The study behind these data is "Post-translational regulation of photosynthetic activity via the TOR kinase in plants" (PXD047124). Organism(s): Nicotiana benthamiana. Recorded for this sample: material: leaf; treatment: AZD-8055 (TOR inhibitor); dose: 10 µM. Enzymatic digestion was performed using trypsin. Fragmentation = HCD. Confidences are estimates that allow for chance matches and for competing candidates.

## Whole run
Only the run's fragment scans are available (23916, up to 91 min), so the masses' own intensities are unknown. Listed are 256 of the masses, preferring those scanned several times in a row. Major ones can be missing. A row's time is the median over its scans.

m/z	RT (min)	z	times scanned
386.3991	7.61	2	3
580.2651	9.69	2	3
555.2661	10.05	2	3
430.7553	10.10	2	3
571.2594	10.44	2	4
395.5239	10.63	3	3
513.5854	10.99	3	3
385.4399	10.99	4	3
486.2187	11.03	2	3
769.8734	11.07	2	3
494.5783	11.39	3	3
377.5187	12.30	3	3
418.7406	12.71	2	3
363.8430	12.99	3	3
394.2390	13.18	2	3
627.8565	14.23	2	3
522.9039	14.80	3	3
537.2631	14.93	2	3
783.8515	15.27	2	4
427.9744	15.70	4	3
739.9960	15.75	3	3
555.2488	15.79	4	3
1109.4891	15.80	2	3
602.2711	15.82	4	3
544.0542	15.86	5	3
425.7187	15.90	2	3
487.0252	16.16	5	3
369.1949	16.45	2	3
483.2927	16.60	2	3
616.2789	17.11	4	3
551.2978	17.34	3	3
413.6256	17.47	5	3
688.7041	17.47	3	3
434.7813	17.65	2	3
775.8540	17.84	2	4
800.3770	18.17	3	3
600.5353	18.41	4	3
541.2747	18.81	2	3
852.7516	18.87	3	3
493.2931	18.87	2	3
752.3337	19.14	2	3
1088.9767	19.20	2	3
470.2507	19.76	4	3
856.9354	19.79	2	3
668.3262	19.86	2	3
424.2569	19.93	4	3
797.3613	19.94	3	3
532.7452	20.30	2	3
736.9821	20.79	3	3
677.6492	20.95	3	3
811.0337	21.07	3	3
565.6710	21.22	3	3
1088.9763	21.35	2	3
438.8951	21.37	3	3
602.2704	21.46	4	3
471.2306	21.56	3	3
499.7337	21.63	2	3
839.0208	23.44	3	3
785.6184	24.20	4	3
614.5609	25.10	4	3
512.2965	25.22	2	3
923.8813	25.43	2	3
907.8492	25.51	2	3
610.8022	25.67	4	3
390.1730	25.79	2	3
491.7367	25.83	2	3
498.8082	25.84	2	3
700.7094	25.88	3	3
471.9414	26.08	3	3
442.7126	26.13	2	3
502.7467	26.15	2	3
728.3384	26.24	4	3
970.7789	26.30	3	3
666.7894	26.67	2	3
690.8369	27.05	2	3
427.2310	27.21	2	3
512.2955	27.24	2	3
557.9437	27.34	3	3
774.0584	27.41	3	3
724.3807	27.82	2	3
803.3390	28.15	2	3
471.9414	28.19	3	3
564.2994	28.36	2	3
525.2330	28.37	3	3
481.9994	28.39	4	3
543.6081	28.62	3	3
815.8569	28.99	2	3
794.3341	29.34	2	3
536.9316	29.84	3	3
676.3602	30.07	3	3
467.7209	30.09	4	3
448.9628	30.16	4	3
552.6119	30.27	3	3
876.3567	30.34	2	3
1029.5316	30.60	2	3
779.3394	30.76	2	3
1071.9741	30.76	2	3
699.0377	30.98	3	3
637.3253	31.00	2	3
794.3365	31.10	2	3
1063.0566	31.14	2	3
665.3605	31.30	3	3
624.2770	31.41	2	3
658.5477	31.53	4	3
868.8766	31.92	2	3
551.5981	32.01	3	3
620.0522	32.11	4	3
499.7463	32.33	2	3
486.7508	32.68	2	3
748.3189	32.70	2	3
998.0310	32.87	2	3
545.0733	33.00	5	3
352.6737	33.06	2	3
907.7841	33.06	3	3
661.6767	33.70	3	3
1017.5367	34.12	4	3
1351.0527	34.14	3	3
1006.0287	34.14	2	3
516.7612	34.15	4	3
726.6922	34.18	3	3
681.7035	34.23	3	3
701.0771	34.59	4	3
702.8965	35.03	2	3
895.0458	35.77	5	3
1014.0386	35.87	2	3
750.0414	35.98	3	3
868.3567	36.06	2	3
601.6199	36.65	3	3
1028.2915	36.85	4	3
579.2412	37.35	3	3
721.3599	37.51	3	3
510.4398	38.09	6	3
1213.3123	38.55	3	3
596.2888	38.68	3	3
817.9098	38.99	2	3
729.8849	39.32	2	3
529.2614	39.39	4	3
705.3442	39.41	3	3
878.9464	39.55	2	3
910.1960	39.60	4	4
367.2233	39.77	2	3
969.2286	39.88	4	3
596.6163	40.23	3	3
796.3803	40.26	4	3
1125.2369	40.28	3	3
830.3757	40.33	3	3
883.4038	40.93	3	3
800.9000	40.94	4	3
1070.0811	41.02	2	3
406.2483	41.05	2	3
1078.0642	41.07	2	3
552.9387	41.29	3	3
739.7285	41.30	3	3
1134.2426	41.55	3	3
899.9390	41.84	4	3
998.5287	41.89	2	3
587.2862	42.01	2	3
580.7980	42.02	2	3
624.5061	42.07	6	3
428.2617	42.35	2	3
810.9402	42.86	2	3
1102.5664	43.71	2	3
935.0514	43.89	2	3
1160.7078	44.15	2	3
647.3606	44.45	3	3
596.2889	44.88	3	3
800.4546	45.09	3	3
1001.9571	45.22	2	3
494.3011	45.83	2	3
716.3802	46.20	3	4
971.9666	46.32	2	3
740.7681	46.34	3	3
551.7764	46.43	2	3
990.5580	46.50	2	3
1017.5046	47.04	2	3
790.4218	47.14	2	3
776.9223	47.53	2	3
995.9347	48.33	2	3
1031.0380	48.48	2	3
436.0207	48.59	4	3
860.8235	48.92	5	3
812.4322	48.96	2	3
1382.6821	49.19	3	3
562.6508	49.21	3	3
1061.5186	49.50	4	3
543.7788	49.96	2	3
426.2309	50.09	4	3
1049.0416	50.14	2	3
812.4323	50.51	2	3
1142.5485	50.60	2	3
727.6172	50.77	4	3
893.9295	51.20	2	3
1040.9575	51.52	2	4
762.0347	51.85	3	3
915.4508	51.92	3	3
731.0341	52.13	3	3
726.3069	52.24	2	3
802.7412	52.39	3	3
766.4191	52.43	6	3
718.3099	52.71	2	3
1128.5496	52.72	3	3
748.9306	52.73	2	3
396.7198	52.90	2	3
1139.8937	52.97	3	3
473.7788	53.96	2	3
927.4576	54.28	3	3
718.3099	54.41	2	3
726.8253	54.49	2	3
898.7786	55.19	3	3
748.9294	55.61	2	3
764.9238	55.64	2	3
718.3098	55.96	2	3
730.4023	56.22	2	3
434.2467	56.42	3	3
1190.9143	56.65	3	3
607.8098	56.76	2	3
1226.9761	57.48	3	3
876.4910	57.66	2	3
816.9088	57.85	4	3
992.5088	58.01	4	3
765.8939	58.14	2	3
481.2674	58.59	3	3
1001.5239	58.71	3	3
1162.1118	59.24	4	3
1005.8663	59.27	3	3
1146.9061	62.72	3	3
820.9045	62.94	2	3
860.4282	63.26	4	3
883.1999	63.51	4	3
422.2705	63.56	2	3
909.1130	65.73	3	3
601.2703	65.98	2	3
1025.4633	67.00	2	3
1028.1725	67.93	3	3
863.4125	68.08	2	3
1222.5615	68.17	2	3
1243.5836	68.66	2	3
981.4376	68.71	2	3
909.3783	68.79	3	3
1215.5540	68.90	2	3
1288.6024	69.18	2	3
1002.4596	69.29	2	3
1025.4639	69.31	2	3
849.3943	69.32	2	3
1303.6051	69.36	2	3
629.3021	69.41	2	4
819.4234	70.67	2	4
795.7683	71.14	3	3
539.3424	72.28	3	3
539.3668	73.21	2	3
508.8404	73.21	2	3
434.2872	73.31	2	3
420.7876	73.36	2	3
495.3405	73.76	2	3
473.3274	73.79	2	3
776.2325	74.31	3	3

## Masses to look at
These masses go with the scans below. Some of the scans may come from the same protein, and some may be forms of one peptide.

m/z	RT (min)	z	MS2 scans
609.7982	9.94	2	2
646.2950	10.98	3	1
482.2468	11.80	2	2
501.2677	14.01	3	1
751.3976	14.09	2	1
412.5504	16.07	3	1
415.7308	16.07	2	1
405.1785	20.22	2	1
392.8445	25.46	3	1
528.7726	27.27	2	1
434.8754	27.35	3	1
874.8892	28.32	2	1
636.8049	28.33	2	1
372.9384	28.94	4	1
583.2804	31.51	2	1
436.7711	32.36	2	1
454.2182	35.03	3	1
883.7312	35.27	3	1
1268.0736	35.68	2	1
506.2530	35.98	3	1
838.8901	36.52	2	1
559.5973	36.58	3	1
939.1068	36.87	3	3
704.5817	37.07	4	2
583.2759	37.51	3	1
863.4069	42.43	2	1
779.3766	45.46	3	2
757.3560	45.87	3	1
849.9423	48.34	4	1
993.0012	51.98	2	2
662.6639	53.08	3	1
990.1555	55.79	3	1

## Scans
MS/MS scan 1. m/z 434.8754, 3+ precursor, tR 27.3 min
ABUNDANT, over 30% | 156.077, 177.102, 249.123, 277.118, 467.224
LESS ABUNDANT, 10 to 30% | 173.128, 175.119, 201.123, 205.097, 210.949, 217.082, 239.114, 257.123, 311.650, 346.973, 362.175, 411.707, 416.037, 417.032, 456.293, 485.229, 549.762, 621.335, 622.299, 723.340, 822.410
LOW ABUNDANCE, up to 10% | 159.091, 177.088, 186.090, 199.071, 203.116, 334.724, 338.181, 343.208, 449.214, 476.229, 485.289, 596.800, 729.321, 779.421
Sequences that fit:
1) GFFEVTHDITH [0.99]
Peak identities:
  156.077 y1
  257.123 y2
  485.229 y4
  622.299 y5
  311.650 y5^2+
  723.340 y6
  362.175 y6^2+
  822.410 y7
  411.707 y7^2+
  476.229 y8^2+
  549.762 y9^2+
  205.097 b2
  239.114 y2-H2O
  467.224 y4-H2O
  177.102 a2
  173.128 int(VT-CO)
  201.123 int(VT)
  249.123 int(FE-CO)
  277.118 int(FE)
  338.181 int(VTH)

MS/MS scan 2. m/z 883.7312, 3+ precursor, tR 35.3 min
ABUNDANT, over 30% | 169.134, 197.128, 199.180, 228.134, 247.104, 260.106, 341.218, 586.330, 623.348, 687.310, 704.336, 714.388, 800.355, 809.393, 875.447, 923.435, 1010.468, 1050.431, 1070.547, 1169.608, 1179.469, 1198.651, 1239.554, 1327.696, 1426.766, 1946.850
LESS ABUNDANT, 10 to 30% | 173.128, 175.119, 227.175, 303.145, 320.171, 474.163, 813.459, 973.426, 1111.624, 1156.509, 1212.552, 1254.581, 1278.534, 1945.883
Sequences that fit:
1) YRPSSAFNSPFC(cam)TTNSGAPVFNNN [0.90]
Peak identities:
  247.104 y2
  704.336 y6
  320.171 b2
  809.393 b7
  923.435 b8
  1010.468 b9
  1254.581 b11
  973.426 b18^2+
  687.310 y6-NH3
  303.145 b2-NH3
  800.355 b14-NH3^2+

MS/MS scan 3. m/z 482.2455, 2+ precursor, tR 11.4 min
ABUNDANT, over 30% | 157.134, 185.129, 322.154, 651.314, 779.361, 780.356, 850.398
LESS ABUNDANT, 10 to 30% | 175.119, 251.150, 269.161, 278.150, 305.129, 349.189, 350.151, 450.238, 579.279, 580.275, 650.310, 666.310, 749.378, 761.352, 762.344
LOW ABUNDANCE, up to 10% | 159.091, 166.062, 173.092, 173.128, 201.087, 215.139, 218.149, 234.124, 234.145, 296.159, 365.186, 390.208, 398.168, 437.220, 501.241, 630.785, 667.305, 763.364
Sequences that fit:
1) IAEAETMAK [0.99]
Peak identities:
  218.149 y2
  349.189 y3
  450.238 y4
  579.279 y5
  650.310 y6
  779.361 y7
  850.398 y8
  185.129 b2
  761.352 y7-H2O
  296.159 b3-H2O
  157.134 a2
  173.092 int(AE-CO)
  201.087 int(AE)

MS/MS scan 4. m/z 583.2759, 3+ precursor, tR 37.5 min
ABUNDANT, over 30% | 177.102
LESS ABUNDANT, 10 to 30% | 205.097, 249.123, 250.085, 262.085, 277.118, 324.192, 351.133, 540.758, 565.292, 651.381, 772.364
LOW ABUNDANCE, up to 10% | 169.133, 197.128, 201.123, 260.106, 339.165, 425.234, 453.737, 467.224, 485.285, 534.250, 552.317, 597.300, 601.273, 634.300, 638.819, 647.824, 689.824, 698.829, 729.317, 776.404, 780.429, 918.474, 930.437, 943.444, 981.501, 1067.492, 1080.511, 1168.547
Compared with scan 1, the neutral mass is about 445.20 Da heavier. Shared peaks include scan 1's b2. Shifted by that mass, divided by the ion's charge: scan 1's y1 to 601.273 (y5 here), y4 to 930.437 (y8 here), y5 to 1067.492 (y9 here), y5^2+ to 534.250 (y9^2+ here), y6 to 1168.547 (y10 here).
Sequences that fit:
1) GFFEVTHDITHLTC(cam)A [0.99]
Peak identities:
  250.085 y2
  351.133 y3
  601.273 y5
  930.437 y8
  1067.492 y9
  534.250 y9^2+
  1168.547 y10
  698.829 y12^2+
  772.364 y13^2+
  205.097 b2
  689.824 y12-H2O^2+
  177.102 a2
  201.123 int(VT)
  249.123 int(FE-CO)
  262.085 int(TC(cam))
  277.118 int(FE)
  467.224 int(EVTH)

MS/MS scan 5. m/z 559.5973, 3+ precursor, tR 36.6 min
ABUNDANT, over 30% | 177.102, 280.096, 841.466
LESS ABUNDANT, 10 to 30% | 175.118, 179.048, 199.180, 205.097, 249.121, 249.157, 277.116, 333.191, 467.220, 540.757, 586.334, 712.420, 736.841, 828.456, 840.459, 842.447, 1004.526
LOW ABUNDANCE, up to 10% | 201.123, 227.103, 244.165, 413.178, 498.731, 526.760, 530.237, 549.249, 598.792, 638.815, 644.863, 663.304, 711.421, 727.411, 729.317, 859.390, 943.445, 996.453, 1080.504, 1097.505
Relative to scan 4, this peptide measures about 71.04 Da lighter. Shared peaks include that scan's b2. Shifted by that mass: scan 4's y2 to 179.048 (y1 here), y3 to 280.096 (y2 here), y5 to 530.237 (y4 here), y8 to 859.390 (y7 here), y9 to 996.453 (y8 here).
Sequences that fit:
1) GFFEVTHDITHLTC(cam) [0.99]
Peak identities:
  179.048 y1
  280.096 y2
  530.237 y4
  859.390 y7
  996.453 y8
  498.731 y8^2+
  1097.505 y9
  549.249 y9^2+
  598.792 y10^2+
  663.304 y11^2+
  736.841 y12^2+
  205.097 b2
  177.102 a2
  201.123 int(VT)
  249.121 int(FE-CO)
  277.116 int(FE)
  467.220 int(EVTH)

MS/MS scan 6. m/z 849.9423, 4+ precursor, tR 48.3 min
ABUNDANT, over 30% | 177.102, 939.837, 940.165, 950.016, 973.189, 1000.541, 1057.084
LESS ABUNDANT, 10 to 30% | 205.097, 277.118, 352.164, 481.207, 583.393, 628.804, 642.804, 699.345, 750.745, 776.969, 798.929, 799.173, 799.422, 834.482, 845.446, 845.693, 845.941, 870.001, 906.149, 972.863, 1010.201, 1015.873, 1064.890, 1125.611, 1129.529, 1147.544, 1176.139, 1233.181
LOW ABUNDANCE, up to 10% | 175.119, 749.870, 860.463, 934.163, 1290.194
Sequences that fit:
1) GFFEVTHDITHLTC(cam)ADFLRAPGVQTPVIVR [0.99]
Peak identities:
  175.119 y1
  583.393 y5
  776.969 y14^2+
  834.482 y15^2+
  870.001 y16^2+
  950.016 y17^2+
  1000.541 y18^2+
  1057.084 y19^2+
  1125.611 y20^2+
  750.745 y20^3+
  1176.139 y21^2+
  1290.194 y23^2+
  860.463 y23^3+
  906.149 y24^3+
  939.837 y25^3+
  972.863 y26^3+
  1015.873 y27^3+
  1064.890 y28^3+
  205.097 b2
  352.164 b3
  481.207 b4
  1147.544 b10
  642.804 b11^2+
  699.345 b12^2+
  749.870 b13^2+
  1129.529 b10-H2O
  177.102 a2
  845.446 precursor-H2O^4+
  845.693 precursor-NH3^4+
  277.118 int(FE)
  845.941 precursor-NH3^4+ 13C
  940.165 y25^3+ 13C
  973.189 y26^3+ 13C

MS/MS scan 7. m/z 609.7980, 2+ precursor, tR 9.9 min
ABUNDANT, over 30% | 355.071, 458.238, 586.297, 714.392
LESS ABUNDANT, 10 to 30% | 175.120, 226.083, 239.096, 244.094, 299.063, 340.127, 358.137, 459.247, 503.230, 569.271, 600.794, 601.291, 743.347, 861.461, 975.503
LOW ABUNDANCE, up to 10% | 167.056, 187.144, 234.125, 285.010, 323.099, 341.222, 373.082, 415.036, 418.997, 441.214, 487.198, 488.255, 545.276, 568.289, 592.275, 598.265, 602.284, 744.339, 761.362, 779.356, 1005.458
Sequences that fit:
1) ENNFKQPGER [0.99]
Peak identities:
  175.120 y1
  458.238 y4
  586.297 y5
  714.392 y6
  861.461 y7
  975.503 y8
  488.255 y8^2+
  545.276 y9^2+
  244.094 b2
  358.137 b3
  761.362 b6
  441.214 y4-NH3
  568.289 y5-H2O
  569.271 y5-NH3
  226.083 b2-H2O
  340.127 b3-H2O
  487.198 b4-H2O
  743.347 b6-H2O
  744.339 b6-NH3
  600.794 precursor-H2O^2+
  601.291 precursor-NH3^2+

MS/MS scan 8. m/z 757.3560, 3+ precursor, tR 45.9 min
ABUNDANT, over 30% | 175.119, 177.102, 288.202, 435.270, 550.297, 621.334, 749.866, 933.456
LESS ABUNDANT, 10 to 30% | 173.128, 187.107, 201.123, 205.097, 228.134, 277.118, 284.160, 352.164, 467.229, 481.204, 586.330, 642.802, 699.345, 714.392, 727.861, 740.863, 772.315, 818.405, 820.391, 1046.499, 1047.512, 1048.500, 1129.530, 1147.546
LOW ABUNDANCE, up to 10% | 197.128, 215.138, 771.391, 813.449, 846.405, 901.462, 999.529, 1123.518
Against scan 6, the neutral mass is about 1126.69 Da lighter. The peaks in common include that scan's b2, b3, b4, b10, b11^2+, b12^2+, b13^2+ and y1.
Sequences that fit:
1) GFFEVTHDITHLTC(triox)ADFLR [0.90]
Peak identities:
  175.119 y1
  288.202 y2
  435.270 y3
  550.297 y4
  621.334 y5
  1123.518 y9
  205.097 b2
  352.164 b3
  481.204 b4
  1046.499 b9
  1147.546 b10
  642.802 b11^2+
  699.345 b12^2+
  749.866 b13^2+
  1129.530 b10-H2O
  740.863 b13-H2O^2+
  177.102 a2
  173.128 int(VT-CO)
  197.128 int(IT-H2O)
  201.123 int(VT)
  215.138 int(IT)
  277.118 int(FE)

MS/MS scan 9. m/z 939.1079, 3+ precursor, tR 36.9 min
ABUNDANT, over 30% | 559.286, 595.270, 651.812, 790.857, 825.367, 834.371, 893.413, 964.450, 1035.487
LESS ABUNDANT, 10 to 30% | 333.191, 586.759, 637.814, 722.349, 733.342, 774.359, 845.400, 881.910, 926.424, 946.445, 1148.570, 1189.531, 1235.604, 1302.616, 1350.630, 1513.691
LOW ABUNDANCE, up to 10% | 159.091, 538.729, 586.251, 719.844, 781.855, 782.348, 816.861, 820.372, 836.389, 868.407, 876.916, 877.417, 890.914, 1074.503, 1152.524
Sequences that fit:
1) IGGANHSHATQDLYDSIAAGNYPEWK [0.99]
Peak identities:
  333.191 y2
  559.286 y4
  722.349 y5
  836.389 y6
  893.413 y7
  964.450 y8
  1035.487 y9
  1148.570 y10
  1235.604 y11
  1350.630 y12
  1513.691 y13
  774.359 b8
  845.400 b9
  946.445 b10
  1074.503 b11
  1189.531 b12
  595.270 b12^2+
  1302.616 b13
  651.812 b13^2+
  733.342 b14^2+
  790.857 b15^2+
  834.371 b16^2+
  890.914 b17^2+
  586.759 b12-NH3^2+
  781.855 b15-H2O^2+
  782.348 b15-NH3^2+
  825.367 b16-H2O^2+
  881.910 b17-H2O^2+
  159.091 immonium W

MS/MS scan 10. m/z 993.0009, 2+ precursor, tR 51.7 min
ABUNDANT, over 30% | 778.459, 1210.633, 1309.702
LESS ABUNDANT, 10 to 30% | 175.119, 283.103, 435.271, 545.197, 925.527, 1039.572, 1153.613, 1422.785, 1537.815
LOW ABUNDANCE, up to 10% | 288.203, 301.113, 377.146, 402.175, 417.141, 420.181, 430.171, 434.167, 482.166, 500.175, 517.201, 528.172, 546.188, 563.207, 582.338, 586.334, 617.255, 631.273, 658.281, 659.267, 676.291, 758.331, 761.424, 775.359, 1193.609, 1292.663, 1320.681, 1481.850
Sequences that fit:
1) EGNFDLVGNNFPVFFIR [0.99]
Peak identities:
  175.119 y1
  288.203 y2
  435.271 y3
  582.338 y4
  778.459 y6
  925.527 y7
  1039.572 y8
  1153.613 y9
  1210.633 y10
  1309.702 y11
  1422.785 y12
  1537.815 y13
  301.113 b3
  563.207 b5
  676.291 b6
  775.359 b7
  1193.609 y10-NH3
  283.103 b3-H2O
  430.171 b4-H2O
  545.197 b5-H2O
  658.281 b6-H2O
  659.267 b6-NH3
  758.331 b7-NH3
  377.146 int(NFD)
  434.167 int(GNFD)

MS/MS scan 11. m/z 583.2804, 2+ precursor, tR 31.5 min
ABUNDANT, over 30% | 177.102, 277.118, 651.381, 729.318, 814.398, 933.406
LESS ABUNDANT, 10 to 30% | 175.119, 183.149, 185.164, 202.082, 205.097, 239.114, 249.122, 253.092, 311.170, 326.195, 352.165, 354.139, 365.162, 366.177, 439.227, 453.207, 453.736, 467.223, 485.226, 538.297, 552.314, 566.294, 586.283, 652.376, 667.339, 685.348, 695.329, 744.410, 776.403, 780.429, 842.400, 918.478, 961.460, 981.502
Compared with scan 1, the neutral mass is about 137.06 Da lighter. The peaks in common include that scan's b2. Moved by the same mass: that scan's y6 to 586.283 (y5 here), y7 to 685.348 (y6 here).
Sequences that fit:
1) GFFEVTHDIT [0.99]
Peak identities:
  485.226 y4
  586.283 y5
  685.348 y6
  814.398 y7
  961.460 y8
  205.097 b2
  352.165 b3
  933.406 b8
  467.223 y4-H2O
  667.339 y6-H2O
  177.102 a2
  354.139 int(THD)
  366.177 int(HDI)
  453.207 int(VTHD)

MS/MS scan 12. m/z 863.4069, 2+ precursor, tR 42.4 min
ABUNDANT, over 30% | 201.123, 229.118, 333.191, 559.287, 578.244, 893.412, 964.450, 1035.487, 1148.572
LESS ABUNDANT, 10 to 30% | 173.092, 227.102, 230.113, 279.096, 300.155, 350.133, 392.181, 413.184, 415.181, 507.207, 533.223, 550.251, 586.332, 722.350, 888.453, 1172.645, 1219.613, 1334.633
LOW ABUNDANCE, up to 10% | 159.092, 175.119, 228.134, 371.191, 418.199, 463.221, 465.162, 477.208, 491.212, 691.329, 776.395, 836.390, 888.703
Sequences that fit:
1) DLYDAIAAGNYPEWK [0.99]
Peak identities:
  333.191 y2
  559.287 y4
  722.350 y5
  836.390 y6
  893.412 y7
  964.450 y8
  1035.487 y9
  1148.572 y10
  1219.613 y11
  1334.633 y12
  229.118 b2
  392.181 b3
  507.207 b4
  578.244 b5
  691.329 b6
  201.123 a2
  550.251 a5
  227.102 int(PE)
  279.096 int(YD)
  300.155 int(DAI)
  350.133 int(YDA)
  371.191 int(DAIA)
  413.184 int(PEW)
  463.221 int(LYDA)
  159.092 immonium W

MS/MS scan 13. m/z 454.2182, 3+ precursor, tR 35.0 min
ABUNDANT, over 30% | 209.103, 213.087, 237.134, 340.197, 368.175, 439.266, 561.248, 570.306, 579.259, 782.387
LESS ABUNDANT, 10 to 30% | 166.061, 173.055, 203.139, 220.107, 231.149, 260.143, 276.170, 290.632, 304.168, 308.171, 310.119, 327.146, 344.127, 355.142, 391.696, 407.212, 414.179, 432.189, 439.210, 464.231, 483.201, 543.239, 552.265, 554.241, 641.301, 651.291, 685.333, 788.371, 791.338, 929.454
Sequences that fit:
1) DGMKFPDMVHAL [0.99]
Peak identities:
  203.139 y2
  340.197 y3
  439.266 y4
  570.306 y5
  685.333 y6
  782.387 y7
  391.696 y7^2+
  929.454 y8
  173.055 b2
  432.189 b4
  579.259 b5
  791.338 b7
  414.179 b4-H2O
  561.248 b5-H2O
  209.103 int(HA)
  213.087 int(PD)
  237.134 int(VH)
  260.143 int(MK)
  276.170 int(KF)
  308.171 int(VHA)
  344.127 int(PDM)
  368.175 int(MVH)
  407.212 int(MKF)
  439.210 int(MVHA)
  464.231 int(GMKF)
  483.201 int(DMVH)
  651.291 int(PDMVHA)

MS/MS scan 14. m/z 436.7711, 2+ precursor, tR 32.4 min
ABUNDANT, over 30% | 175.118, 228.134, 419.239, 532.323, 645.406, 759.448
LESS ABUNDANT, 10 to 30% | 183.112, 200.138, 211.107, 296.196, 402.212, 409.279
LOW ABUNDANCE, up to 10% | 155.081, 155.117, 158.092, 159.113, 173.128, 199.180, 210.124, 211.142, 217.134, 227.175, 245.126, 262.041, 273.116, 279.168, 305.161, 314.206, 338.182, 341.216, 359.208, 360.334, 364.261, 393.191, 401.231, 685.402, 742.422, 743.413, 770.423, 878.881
Sequences that fit:
1) LNILPFR [0.99]
Peak identities:
  175.118 y1
  419.239 y3
  532.323 y4
  645.406 y5
  759.448 y6
  228.134 b2
  341.216 b3
  158.092 y1-NH3
  305.161 y2-NH3
  401.231 y3-H2O
  402.212 y3-NH3
  742.422 y6-NH3
  210.124 b2-H2O
  211.107 b2-NH3
  200.138 a2
  199.180 int(IL-CO)
  211.142 int(LP)
  217.134 int(PF-CO)
  227.175 int(IL)
  245.126 int(PF)

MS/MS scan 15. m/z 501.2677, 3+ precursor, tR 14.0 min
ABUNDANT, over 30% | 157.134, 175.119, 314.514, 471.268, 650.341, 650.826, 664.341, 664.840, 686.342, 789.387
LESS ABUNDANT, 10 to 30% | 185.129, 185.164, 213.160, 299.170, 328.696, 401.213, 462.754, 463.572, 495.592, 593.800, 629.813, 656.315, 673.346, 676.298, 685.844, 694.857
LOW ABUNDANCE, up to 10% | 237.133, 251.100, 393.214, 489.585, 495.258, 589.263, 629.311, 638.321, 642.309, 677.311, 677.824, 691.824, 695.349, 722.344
Sequences that fit:
1) LANFDRERVPER [0.99]
Peak identities:
  175.119 y1
  401.213 y3
  328.696 y5^2+
  393.214 y6^2+
  471.268 y7^2+
  694.857 y11^2+
  463.572 y11^3+
  185.129 b2
  299.170 b3
  664.341 b11^2+
  462.754 y7-NH3^2+
  593.800 y9-NH3^2+
  650.826 y10-NH3^2+
  685.844 y11-H2O^2+
  686.342 y11-NH3^2+
  157.134 a2
  495.592 precursor-NH3^3+
  664.840 b11^2+ 13C

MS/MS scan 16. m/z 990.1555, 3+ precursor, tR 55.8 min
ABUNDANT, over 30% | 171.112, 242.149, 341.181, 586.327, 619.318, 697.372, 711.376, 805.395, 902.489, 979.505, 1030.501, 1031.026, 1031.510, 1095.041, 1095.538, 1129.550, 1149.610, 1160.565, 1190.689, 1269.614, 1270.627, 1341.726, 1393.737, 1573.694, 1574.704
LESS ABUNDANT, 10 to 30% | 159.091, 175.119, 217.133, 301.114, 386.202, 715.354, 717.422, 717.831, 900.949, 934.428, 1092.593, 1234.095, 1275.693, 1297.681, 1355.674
Sequences that fit:
1) DGPVQ(deam)FEKQVEEADPFGLDQFLTEVK at M+2 [0.30]
2) DGPVQFEKQ(deam)VEEADPFGLDQFLTEVK at M+2 [0.30]
Peak identities (best match):
  979.505 y8
  1092.593 y9
  1149.610 y10
  1393.737 y12
  697.372 y12^2+
  1129.550 b10
  1573.694 b14
  386.202 int(EKQ)
  1574.704 b14 13C

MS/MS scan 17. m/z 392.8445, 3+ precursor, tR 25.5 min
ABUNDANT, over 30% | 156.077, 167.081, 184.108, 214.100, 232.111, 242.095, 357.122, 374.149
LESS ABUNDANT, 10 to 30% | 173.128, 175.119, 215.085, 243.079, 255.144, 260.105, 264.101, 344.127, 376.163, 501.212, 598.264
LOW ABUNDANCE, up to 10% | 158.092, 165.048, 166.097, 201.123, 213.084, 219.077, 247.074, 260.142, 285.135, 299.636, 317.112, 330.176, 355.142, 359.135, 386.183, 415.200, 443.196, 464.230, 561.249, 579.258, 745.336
Compared with scan 13, the neutral mass is about 184.12 Da lighter. Recurring here: scan 13's b5. Shifted by that mass: scan 13's y3 to 156.077 (y1 here), y4 to 255.144 (y2 here), y5 to 386.183 (y3 here), y6 to 501.212 (y4 here), y7 to 598.264 (y5 here).
Sequences that fit:
1) DGMKFPDMVH [0.99]
Peak identities:
  156.077 y1
  255.144 y2
  386.183 y3
  501.212 y4
  598.264 y5
  299.636 y5^2+
  745.336 y6
  579.258 b5
  561.249 b5-H2O

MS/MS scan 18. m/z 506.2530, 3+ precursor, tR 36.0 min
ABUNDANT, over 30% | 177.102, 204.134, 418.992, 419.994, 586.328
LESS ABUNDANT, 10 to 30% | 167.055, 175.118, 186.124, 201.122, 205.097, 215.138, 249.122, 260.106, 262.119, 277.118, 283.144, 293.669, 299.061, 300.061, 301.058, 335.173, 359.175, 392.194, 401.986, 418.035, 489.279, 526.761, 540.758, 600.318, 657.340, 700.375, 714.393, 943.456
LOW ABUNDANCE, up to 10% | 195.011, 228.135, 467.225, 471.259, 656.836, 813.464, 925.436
Sequences that fit:
1) GFFEVTHDITHLT [0.45]
Peak identities:
  471.259 y4
  656.836 y11^2+
  205.097 b2
  215.138 y2-H2O
  177.102 a2
  657.340 y11^2+ 13C

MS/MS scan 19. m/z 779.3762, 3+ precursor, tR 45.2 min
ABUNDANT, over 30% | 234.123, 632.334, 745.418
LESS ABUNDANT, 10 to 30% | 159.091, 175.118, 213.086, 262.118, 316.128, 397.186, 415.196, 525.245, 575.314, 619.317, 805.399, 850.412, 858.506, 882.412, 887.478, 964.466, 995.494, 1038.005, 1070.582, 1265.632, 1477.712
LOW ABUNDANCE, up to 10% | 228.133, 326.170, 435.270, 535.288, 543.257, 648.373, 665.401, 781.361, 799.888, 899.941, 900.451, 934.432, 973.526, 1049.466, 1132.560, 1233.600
Sequences that fit:
1) (cam)-GFFEVTHDITHLTC(cam)ADFLR [0.65]
Peak identities:
  175.118 y1
  435.270 y3
  781.361 y6
  882.412 y7
  995.494 y8
  1132.560 y9
  1233.600 y10
  799.888 y13^2+
  850.412 y14^2+
  899.941 y15^2+
  964.466 y16^2+
  1038.005 y17^2+
  262.118 b2
  543.257 b9-H2O^2+
  234.123 a2
  900.451 y15^2+ 13C

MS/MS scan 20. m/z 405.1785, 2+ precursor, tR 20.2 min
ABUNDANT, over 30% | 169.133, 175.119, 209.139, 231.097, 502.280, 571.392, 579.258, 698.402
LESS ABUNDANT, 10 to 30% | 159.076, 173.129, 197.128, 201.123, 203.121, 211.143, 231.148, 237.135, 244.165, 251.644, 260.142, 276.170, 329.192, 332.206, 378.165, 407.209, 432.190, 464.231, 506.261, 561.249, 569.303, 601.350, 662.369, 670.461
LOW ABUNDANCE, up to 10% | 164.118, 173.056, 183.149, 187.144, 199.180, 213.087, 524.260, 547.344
Against scan 17, this peptide measures about 367.17 Da lighter. Shared peaks include scan 17's b5. Moved by the same mass: scan 17's y5 to 231.097 (y2 here), y6 to 378.165 (y3 here).
Sequences that fit:
1) DGMKFPD [0.95]
Peak identities:
  231.097 y2
  378.165 y3
  506.261 y4
  173.056 b2
  432.190 b4
  579.258 b5
  213.087 y2-H2O
  561.249 b5-H2O
  407.209 int(MKF)
  464.231 int(GMKF)

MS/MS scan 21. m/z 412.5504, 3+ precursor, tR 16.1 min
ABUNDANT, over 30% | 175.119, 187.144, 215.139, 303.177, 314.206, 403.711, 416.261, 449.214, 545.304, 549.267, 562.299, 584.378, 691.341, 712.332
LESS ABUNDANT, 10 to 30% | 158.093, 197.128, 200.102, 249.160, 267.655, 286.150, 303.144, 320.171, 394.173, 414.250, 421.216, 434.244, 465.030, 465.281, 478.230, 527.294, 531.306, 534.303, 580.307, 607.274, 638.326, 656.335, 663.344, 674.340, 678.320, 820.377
Sequences that fit:
1) YRELEELQR [0.99]
Peak identities:
  175.119 y1
  303.177 y2
  416.261 y3
  545.304 y4
  674.340 y5
  320.171 b2
  449.214 b3
  562.299 b4
  691.341 b5
  820.377 b6
  158.093 y1-NH3
  286.150 y2-NH3
  527.294 y4-H2O
  656.335 y5-H2O
  303.144 b2-NH3
  421.216 a3
  534.303 a4
  663.344 a5

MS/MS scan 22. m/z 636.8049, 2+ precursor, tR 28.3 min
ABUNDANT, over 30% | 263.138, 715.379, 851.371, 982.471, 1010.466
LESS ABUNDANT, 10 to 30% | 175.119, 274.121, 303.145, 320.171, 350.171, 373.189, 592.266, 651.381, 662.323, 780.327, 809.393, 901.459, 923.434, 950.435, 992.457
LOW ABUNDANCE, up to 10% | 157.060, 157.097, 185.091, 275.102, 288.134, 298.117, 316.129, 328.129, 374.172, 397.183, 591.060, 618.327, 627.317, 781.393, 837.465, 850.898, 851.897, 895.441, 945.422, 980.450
Against scan 2, this peptide measures about 1376.58 Da lighter. The peaks in common include scan 2's b2, b7, b8 and b9.
Sequences that fit:
1) YRPSSAFNSPF [0.99]
Peak identities:
  263.138 y2
  350.171 y3
  320.171 b2
  662.323 b6
  809.393 b7
  923.434 b8
  1010.466 b9
  303.145 b2-NH3
  992.457 b9-H2O
  781.393 a7
  895.441 a8
  982.471 a9

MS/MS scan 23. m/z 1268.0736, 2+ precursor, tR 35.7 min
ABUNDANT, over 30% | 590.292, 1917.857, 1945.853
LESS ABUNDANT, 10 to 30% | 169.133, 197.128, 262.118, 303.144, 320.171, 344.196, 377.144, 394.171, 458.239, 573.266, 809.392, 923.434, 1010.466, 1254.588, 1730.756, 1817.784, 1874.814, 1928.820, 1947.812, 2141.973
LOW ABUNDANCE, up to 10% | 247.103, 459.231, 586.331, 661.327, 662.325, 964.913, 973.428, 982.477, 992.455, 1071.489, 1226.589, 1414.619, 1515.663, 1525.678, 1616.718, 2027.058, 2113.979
Relative to scan 2, this peptide measures about 114.04 Da lighter. Shared peaks include that scan's b2, b7, b8, b9, b11, b18^2+ and y2. Moved by the same mass: that scan's y6 to 590.292 (y5 here).
Sequences that fit:
1) YRPSSAFNSPFC(cam)TTNSGAPVFNN [0.99]
Peak identities:
  247.103 y2
  394.171 y3
  590.292 y5
  661.327 y6
  1525.678 y14
  320.171 b2
  662.325 b6
  809.392 b7
  923.434 b8
  1010.466 b9
  1254.588 b11
  1414.619 b12
  1515.663 b13
  1616.718 b14
  1730.756 b15
  1817.784 b16
  1874.814 b17
  1945.853 b18
  973.428 b18^2+
  2141.973 b20
  1071.489 b20^2+
  377.144 y3-NH3
  573.266 y5-NH3
  303.144 b2-NH3
  992.455 b9-H2O
  1928.820 b18-NH3
  964.913 b18-NH3^2+
  982.477 a9
  1226.589 a11
  1917.857 a18
  2113.979 a20
  169.133 int(PV-CO)
  197.128 int(PV)
  262.118 int(FN)
  344.196 int(PVF)
  458.239 int(PVFN)

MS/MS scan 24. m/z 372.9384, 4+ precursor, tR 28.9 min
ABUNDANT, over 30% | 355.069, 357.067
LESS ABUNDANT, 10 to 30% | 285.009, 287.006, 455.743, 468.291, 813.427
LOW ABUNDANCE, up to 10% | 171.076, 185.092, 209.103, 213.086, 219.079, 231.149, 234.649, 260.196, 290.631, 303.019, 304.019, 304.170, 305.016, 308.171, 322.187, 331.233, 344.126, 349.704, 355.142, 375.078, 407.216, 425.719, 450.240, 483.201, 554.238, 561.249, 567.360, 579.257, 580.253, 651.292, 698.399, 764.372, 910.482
Relative to scan 13, this peptide measures about 128.09 Da heavier. Shared peaks include that scan's b5. Shifted by that mass: scan 13's y2 to 331.233 (y3 here), y3 to 468.291 (y4 here), y4 to 567.360 (y5 here), y5 to 698.399 (y6 here), y6 to 813.427 (y7 here).
Sequences that fit:
1) DGMKFPDMVHALK [0.99]
Peak identities:
  260.196 y2
  331.233 y3
  468.291 y4
  234.649 y4^2+
  567.360 y5
  698.399 y6
  349.704 y6^2+
  813.427 y7
  407.216 y7^2+
  910.482 y8
  455.743 y8^2+
  579.257 b5
  561.249 b5-H2O
  308.171 int(VHA)
  322.187 int(HAL)
  344.126 int(PDM)
  483.201 int(DMVH)
  580.253 int(PDMVH)
  651.292 int(PDMVHA)

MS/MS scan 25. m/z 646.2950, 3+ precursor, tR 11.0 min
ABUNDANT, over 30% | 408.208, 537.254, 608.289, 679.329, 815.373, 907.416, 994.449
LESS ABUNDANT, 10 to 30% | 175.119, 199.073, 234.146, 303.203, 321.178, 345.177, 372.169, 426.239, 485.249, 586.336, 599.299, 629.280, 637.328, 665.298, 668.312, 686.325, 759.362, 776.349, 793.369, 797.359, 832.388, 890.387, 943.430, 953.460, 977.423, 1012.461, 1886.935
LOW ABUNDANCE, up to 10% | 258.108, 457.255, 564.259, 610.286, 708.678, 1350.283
Sequences that fit:
1) FSHLNSEQSNNAAESSSK [0.99]
Peak identities:
  234.146 y2
  321.178 y3
  408.208 y4
  537.254 y5
  608.289 y6
  679.329 y7
  793.369 y8
  907.416 y9
  994.449 y10
  372.169 b3
  485.249 b4
  599.299 b5
  686.325 b6
  815.373 b7
  943.430 b8
  665.298 b12^2+
  776.349 y8-NH3
  890.387 y9-NH3
  977.423 y10-NH3
  668.312 b6-H2O
  797.359 b7-H2O
  1012.461 b9-H2O
  457.255 a4
  258.108 int(EQ)

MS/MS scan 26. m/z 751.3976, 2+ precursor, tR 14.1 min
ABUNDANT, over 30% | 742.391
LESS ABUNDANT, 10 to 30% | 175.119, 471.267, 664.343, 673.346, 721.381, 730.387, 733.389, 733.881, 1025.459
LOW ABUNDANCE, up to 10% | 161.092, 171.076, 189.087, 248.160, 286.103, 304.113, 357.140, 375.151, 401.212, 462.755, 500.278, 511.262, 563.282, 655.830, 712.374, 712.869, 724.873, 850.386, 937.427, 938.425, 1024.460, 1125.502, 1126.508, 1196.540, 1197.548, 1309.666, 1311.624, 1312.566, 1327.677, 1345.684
The same neutral mass as scan 15, in a different charge state and at about the same time. The peaks in common include scan 15's b11^2+, y1, y3 and y7^2+.
Sequences that fit:
1) LANFDRERVPER [0.90]
Peak identities:
  175.119 y1
  401.212 y3
  500.278 y4
  471.267 y7^2+
  1327.677 b11
  664.343 b11^2+
  462.755 y7-NH3^2+
  1309.666 b11-H2O
  655.830 b11-NH3^2+
  742.391 precursor-H2O^2+

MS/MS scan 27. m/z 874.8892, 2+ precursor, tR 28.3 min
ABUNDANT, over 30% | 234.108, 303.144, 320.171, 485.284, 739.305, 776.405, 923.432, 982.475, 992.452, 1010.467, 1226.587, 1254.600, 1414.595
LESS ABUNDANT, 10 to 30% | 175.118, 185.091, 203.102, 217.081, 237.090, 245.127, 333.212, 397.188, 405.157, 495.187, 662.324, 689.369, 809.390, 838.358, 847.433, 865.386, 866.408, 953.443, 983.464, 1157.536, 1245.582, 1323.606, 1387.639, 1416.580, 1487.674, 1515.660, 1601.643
Against scan 22, this peptide measures about 476.17 Da heavier. The peaks in common include that scan's b2, b6, b7, b8 and b9. Shifted by that mass: that scan's y2 to 739.305 (y6 here).
Sequences that fit:
1) YRPSSAFNSPFC(cam)TTN [0.99]
Peak identities:
  234.108 y2
  495.187 y4
  739.305 y6
  320.171 b2
  662.324 b6
  809.390 b7
  923.432 b8
  1010.467 b9
  1515.660 b13
  217.081 y2-NH3
  303.144 b2-NH3
  992.452 b9-H2O
  982.475 a9
  1487.674 a13
  185.091 int(PS)
  203.102 int(TT)
  245.127 int(PF)
  405.157 int(PFC(cam))

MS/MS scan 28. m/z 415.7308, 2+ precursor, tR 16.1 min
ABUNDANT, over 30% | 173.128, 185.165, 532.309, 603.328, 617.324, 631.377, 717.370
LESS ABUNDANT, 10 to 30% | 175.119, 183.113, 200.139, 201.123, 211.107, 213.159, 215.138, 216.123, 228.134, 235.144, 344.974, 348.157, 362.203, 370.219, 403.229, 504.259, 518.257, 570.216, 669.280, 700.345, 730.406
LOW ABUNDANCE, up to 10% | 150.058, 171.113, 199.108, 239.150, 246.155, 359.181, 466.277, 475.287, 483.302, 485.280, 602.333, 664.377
Sequences that fit:
1) LNVRPTM [0.99]
Peak identities:
  150.058 y1
  348.157 y3
  504.259 y4
  603.328 y5
  717.370 y6
  228.134 b2
  483.302 b4
  700.345 y6-NH3
  211.107 b2-NH3
  466.277 b4-NH3
  664.377 b6-NH3
  200.139 a2
  370.219 int(NVR)
Looks chimeric with: VLVDVER (2+, m/z 415.24): y1 175.119, b2 213.159, y3 403.229, y4 518.257, y5 617.324, y6 730.406

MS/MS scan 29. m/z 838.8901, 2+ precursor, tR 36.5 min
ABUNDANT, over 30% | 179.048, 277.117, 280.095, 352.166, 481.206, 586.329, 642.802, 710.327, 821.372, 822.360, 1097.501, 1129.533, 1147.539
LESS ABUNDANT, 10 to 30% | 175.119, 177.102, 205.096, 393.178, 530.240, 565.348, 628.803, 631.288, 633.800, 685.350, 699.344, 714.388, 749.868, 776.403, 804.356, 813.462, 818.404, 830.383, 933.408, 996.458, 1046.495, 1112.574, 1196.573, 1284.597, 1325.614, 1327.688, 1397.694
Same neutral mass as scan 5, at another charge and at about the same time. Recurring here: that scan's b2, y1, y2, y4, y8 and y9.
Sequences that fit:
1) GFFEVTHDITHLTC(cam) [0.99]
Peak identities:
  179.048 y1
  280.095 y2
  393.178 y3
  530.240 y4
  631.288 y5
  996.458 y8
  1097.501 y9
  1196.573 y10
  1325.614 y11
  205.096 b2
  352.166 b3
  481.206 b4
  933.408 b8
  1046.495 b9
  1147.539 b10
  1284.597 b11
  642.802 b11^2+
  1397.694 b12
  699.344 b12^2+
  749.868 b13^2+
  1129.533 b10-H2O
  633.800 b11-H2O^2+
  177.102 a2
  830.383 precursor-NH3^2+
  277.117 int(FE)

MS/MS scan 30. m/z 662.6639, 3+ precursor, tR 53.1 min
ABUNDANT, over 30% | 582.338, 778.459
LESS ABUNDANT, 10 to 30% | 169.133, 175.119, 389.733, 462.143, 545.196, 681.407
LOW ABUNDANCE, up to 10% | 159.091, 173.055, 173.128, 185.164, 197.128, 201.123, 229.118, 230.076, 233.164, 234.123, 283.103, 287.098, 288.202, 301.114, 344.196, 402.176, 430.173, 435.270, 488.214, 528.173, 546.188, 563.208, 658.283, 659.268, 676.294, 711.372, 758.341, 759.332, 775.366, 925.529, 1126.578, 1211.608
Sequences that fit:
1) EGNFDLVGNN(deam)FPVFFIR [0.50]
2) EGNFDLVGN(deam)NFPVFFIR [0.50]
Peak identities (best match):
  175.119 y1
  288.202 y2
  435.270 y3
  582.338 y4
  681.407 y5
  778.459 y6
  389.733 y6^2+
  925.529 y7
  1211.608 y10
  301.114 b3
  563.208 b5
  676.294 b6
  775.366 b7
  283.103 b3-H2O
  430.173 b4-H2O
  545.196 b5-H2O
  658.283 b6-H2O
  659.268 b6-NH3
  758.341 b7-NH3
  169.133 int(PV-CO)
  197.128 int(PV)
  201.123 int(DL-CO)
  229.118 int(DL)
  230.076 int(NN(deam))
  287.098 int(GNN(deam))
  344.196 int(FPV)

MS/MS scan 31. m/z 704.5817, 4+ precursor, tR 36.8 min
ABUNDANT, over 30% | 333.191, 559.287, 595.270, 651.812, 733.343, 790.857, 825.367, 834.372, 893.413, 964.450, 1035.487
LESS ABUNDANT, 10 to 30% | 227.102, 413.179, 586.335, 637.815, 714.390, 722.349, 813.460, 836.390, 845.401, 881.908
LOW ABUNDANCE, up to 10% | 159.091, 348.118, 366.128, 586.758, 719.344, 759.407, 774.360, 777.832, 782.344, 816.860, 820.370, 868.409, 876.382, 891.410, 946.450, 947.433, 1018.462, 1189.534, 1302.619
Same neutral mass as scan 9, at another charge and at about the same time. Shared peaks include that scan's b16^2+, y2, y4, y5, y6, y7, y8 and y9.
Sequences that fit:
1) IGGANHSHATQDLYDSIAAGNYPEWK [0.99]
Peak identities:
  333.191 y2
  559.287 y4
  722.349 y5
  836.390 y6
  893.413 y7
  964.450 y8
  1035.487 y9
  774.360 b8
  845.401 b9
  946.450 b10
  1189.534 b12
  595.270 b12^2+
  1302.619 b13
  651.812 b13^2+
  733.343 b14^2+
  790.857 b15^2+
  834.372 b16^2+
  876.382 y7-NH3
  947.433 y8-NH3
  1018.462 y9-NH3
  586.758 b12-NH3^2+
  782.344 b15-NH3^2+
  825.367 b16-H2O^2+
  881.908 b17-H2O^2+
  227.102 int(PE)
  348.118 int(YDS-H2O)
  366.128 int(YDS)
  413.179 int(PEW)
  159.091 immonium W

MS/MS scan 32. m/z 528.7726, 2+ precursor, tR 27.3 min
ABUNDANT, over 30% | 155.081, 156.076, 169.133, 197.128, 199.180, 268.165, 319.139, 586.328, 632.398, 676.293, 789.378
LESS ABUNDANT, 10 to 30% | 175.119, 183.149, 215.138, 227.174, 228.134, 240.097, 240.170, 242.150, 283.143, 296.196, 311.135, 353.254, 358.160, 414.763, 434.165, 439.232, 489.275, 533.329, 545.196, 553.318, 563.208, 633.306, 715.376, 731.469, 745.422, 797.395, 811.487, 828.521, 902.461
Sequences that fit:
1) GPILLEDYH [0.99]
Peak identities:
  156.076 y1
  319.139 y2
  434.165 y3
  563.208 y4
  676.293 y5
  789.378 y6
  902.461 y7
  155.081 b2
  268.165 b3
  545.196 y4-H2O
  240.170 a3
  199.180 int(IL-CO)
  227.174 int(IL)
  358.160 int(LED)

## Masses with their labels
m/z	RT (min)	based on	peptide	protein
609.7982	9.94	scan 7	ENNFKQPGER	a variant or close relative of CAT1
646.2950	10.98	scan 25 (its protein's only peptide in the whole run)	FSHLNSEQSNNAAESSSK	Uncharacterized protein LOC104215169 (A0A1U7VMX9) (rests on one peptide)
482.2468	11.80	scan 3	IAEAETMAK	sulfate adenylyltransferase (A0A1U7VIE0)
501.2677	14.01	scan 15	LANFDRERVPER	CAT1
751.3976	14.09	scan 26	LANFDRERVPER	CAT1
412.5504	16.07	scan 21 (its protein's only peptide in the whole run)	YRELEELQR	Uncharacterized protein At1g10890 isoform X1 (A0A1U7YA89) (rests on one peptide)
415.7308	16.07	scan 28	LNVRPTM	a variant or close relative of CAT1
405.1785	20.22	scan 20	DGMKFPD	CAT1
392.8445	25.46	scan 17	DGMKFPDMVH	CAT1
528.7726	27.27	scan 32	GPILLEDYH	CAT1
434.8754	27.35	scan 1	GFFEVTHDITH	CAT1
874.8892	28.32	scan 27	YRPSSAFNSPFC(cam)TTN	CAT1
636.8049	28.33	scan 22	YRPSSAFNSPF	CAT1
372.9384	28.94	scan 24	DGMKFPDMVHALK	CAT1
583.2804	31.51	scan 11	GFFEVTHDIT	CAT1
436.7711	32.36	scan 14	LNILPFR	sulfate adenylyltransferase (A0A1U7VIE0)
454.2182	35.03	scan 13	DGMKFPDMVHAL	CAT1
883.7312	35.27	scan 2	YRPSSAFNSPFC(cam)TTNSGAPVFNNN	CAT1
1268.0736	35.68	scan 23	YRPSSAFNSPFC(cam)TTNSGAPVFNN	CAT1
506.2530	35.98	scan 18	GFFEVTHDITHLT (only a guess)	CAT1, if the peptide is right
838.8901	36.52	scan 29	GFFEVTHDITHLTC(cam)	CAT1
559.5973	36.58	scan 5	GFFEVTHDITHLTC(cam)	CAT1
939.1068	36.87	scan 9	IGGANHSHATQDLYDSIAAGNYPEWK	a variant or close relative of CAT1
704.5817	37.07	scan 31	IGGANHSHATQDLYDSIAAGNYPEWK	a variant or close relative of CAT1
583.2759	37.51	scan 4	GFFEVTHDITHLTC(cam)A	CAT1
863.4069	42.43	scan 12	DLYDAIAAGNYPEWK	a variant or close relative of CAT1
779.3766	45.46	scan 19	(cam)-GFFEVTHDITHLTC(cam)ADFLR (uncertain)	CAT1, if the peptide is right
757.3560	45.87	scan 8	GFFEVTHDITHLTC(triox)ADFLR	CAT1
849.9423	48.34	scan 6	GFFEVTHDITHLTC(cam)ADFLRAPGVQTPVIVR	CAT1
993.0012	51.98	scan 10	EGNFDLVGNNFPVFFIR	CAT1
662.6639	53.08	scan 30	EGNFDLVGNN(deam)FPVFFIR (site uncertain)	CAT1
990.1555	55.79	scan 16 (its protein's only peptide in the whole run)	DGPVQ(deam)FEKQVEEADPFGLDQFLTEVK at M+2 (only a guess)	SNW/SKI-interacting protein-like (A0A1U7WE93), if the peptide is right (rests on one peptide)

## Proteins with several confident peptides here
- Scans 1, 2, 4, 5, 6, 7, 8, 9, 10, 11, 12, 13, 15, 17, 20, 22, 23, 24, 26, 27, 28, 29, 30, 31 and 32: 21 peptides of Catalase (CAT1, C6FFS2, Nicotiana benthamiana) or of its close relatives. Scans 18 and 19 may belong here too.
- Scans 3 and 14: 2 peptides of sulfate adenylyltransferase (LOC104213769, A0A1U7VIE0, Nicotiana sylvestris). These scans cover residues 96-104 and 407-413 of its 488 residues.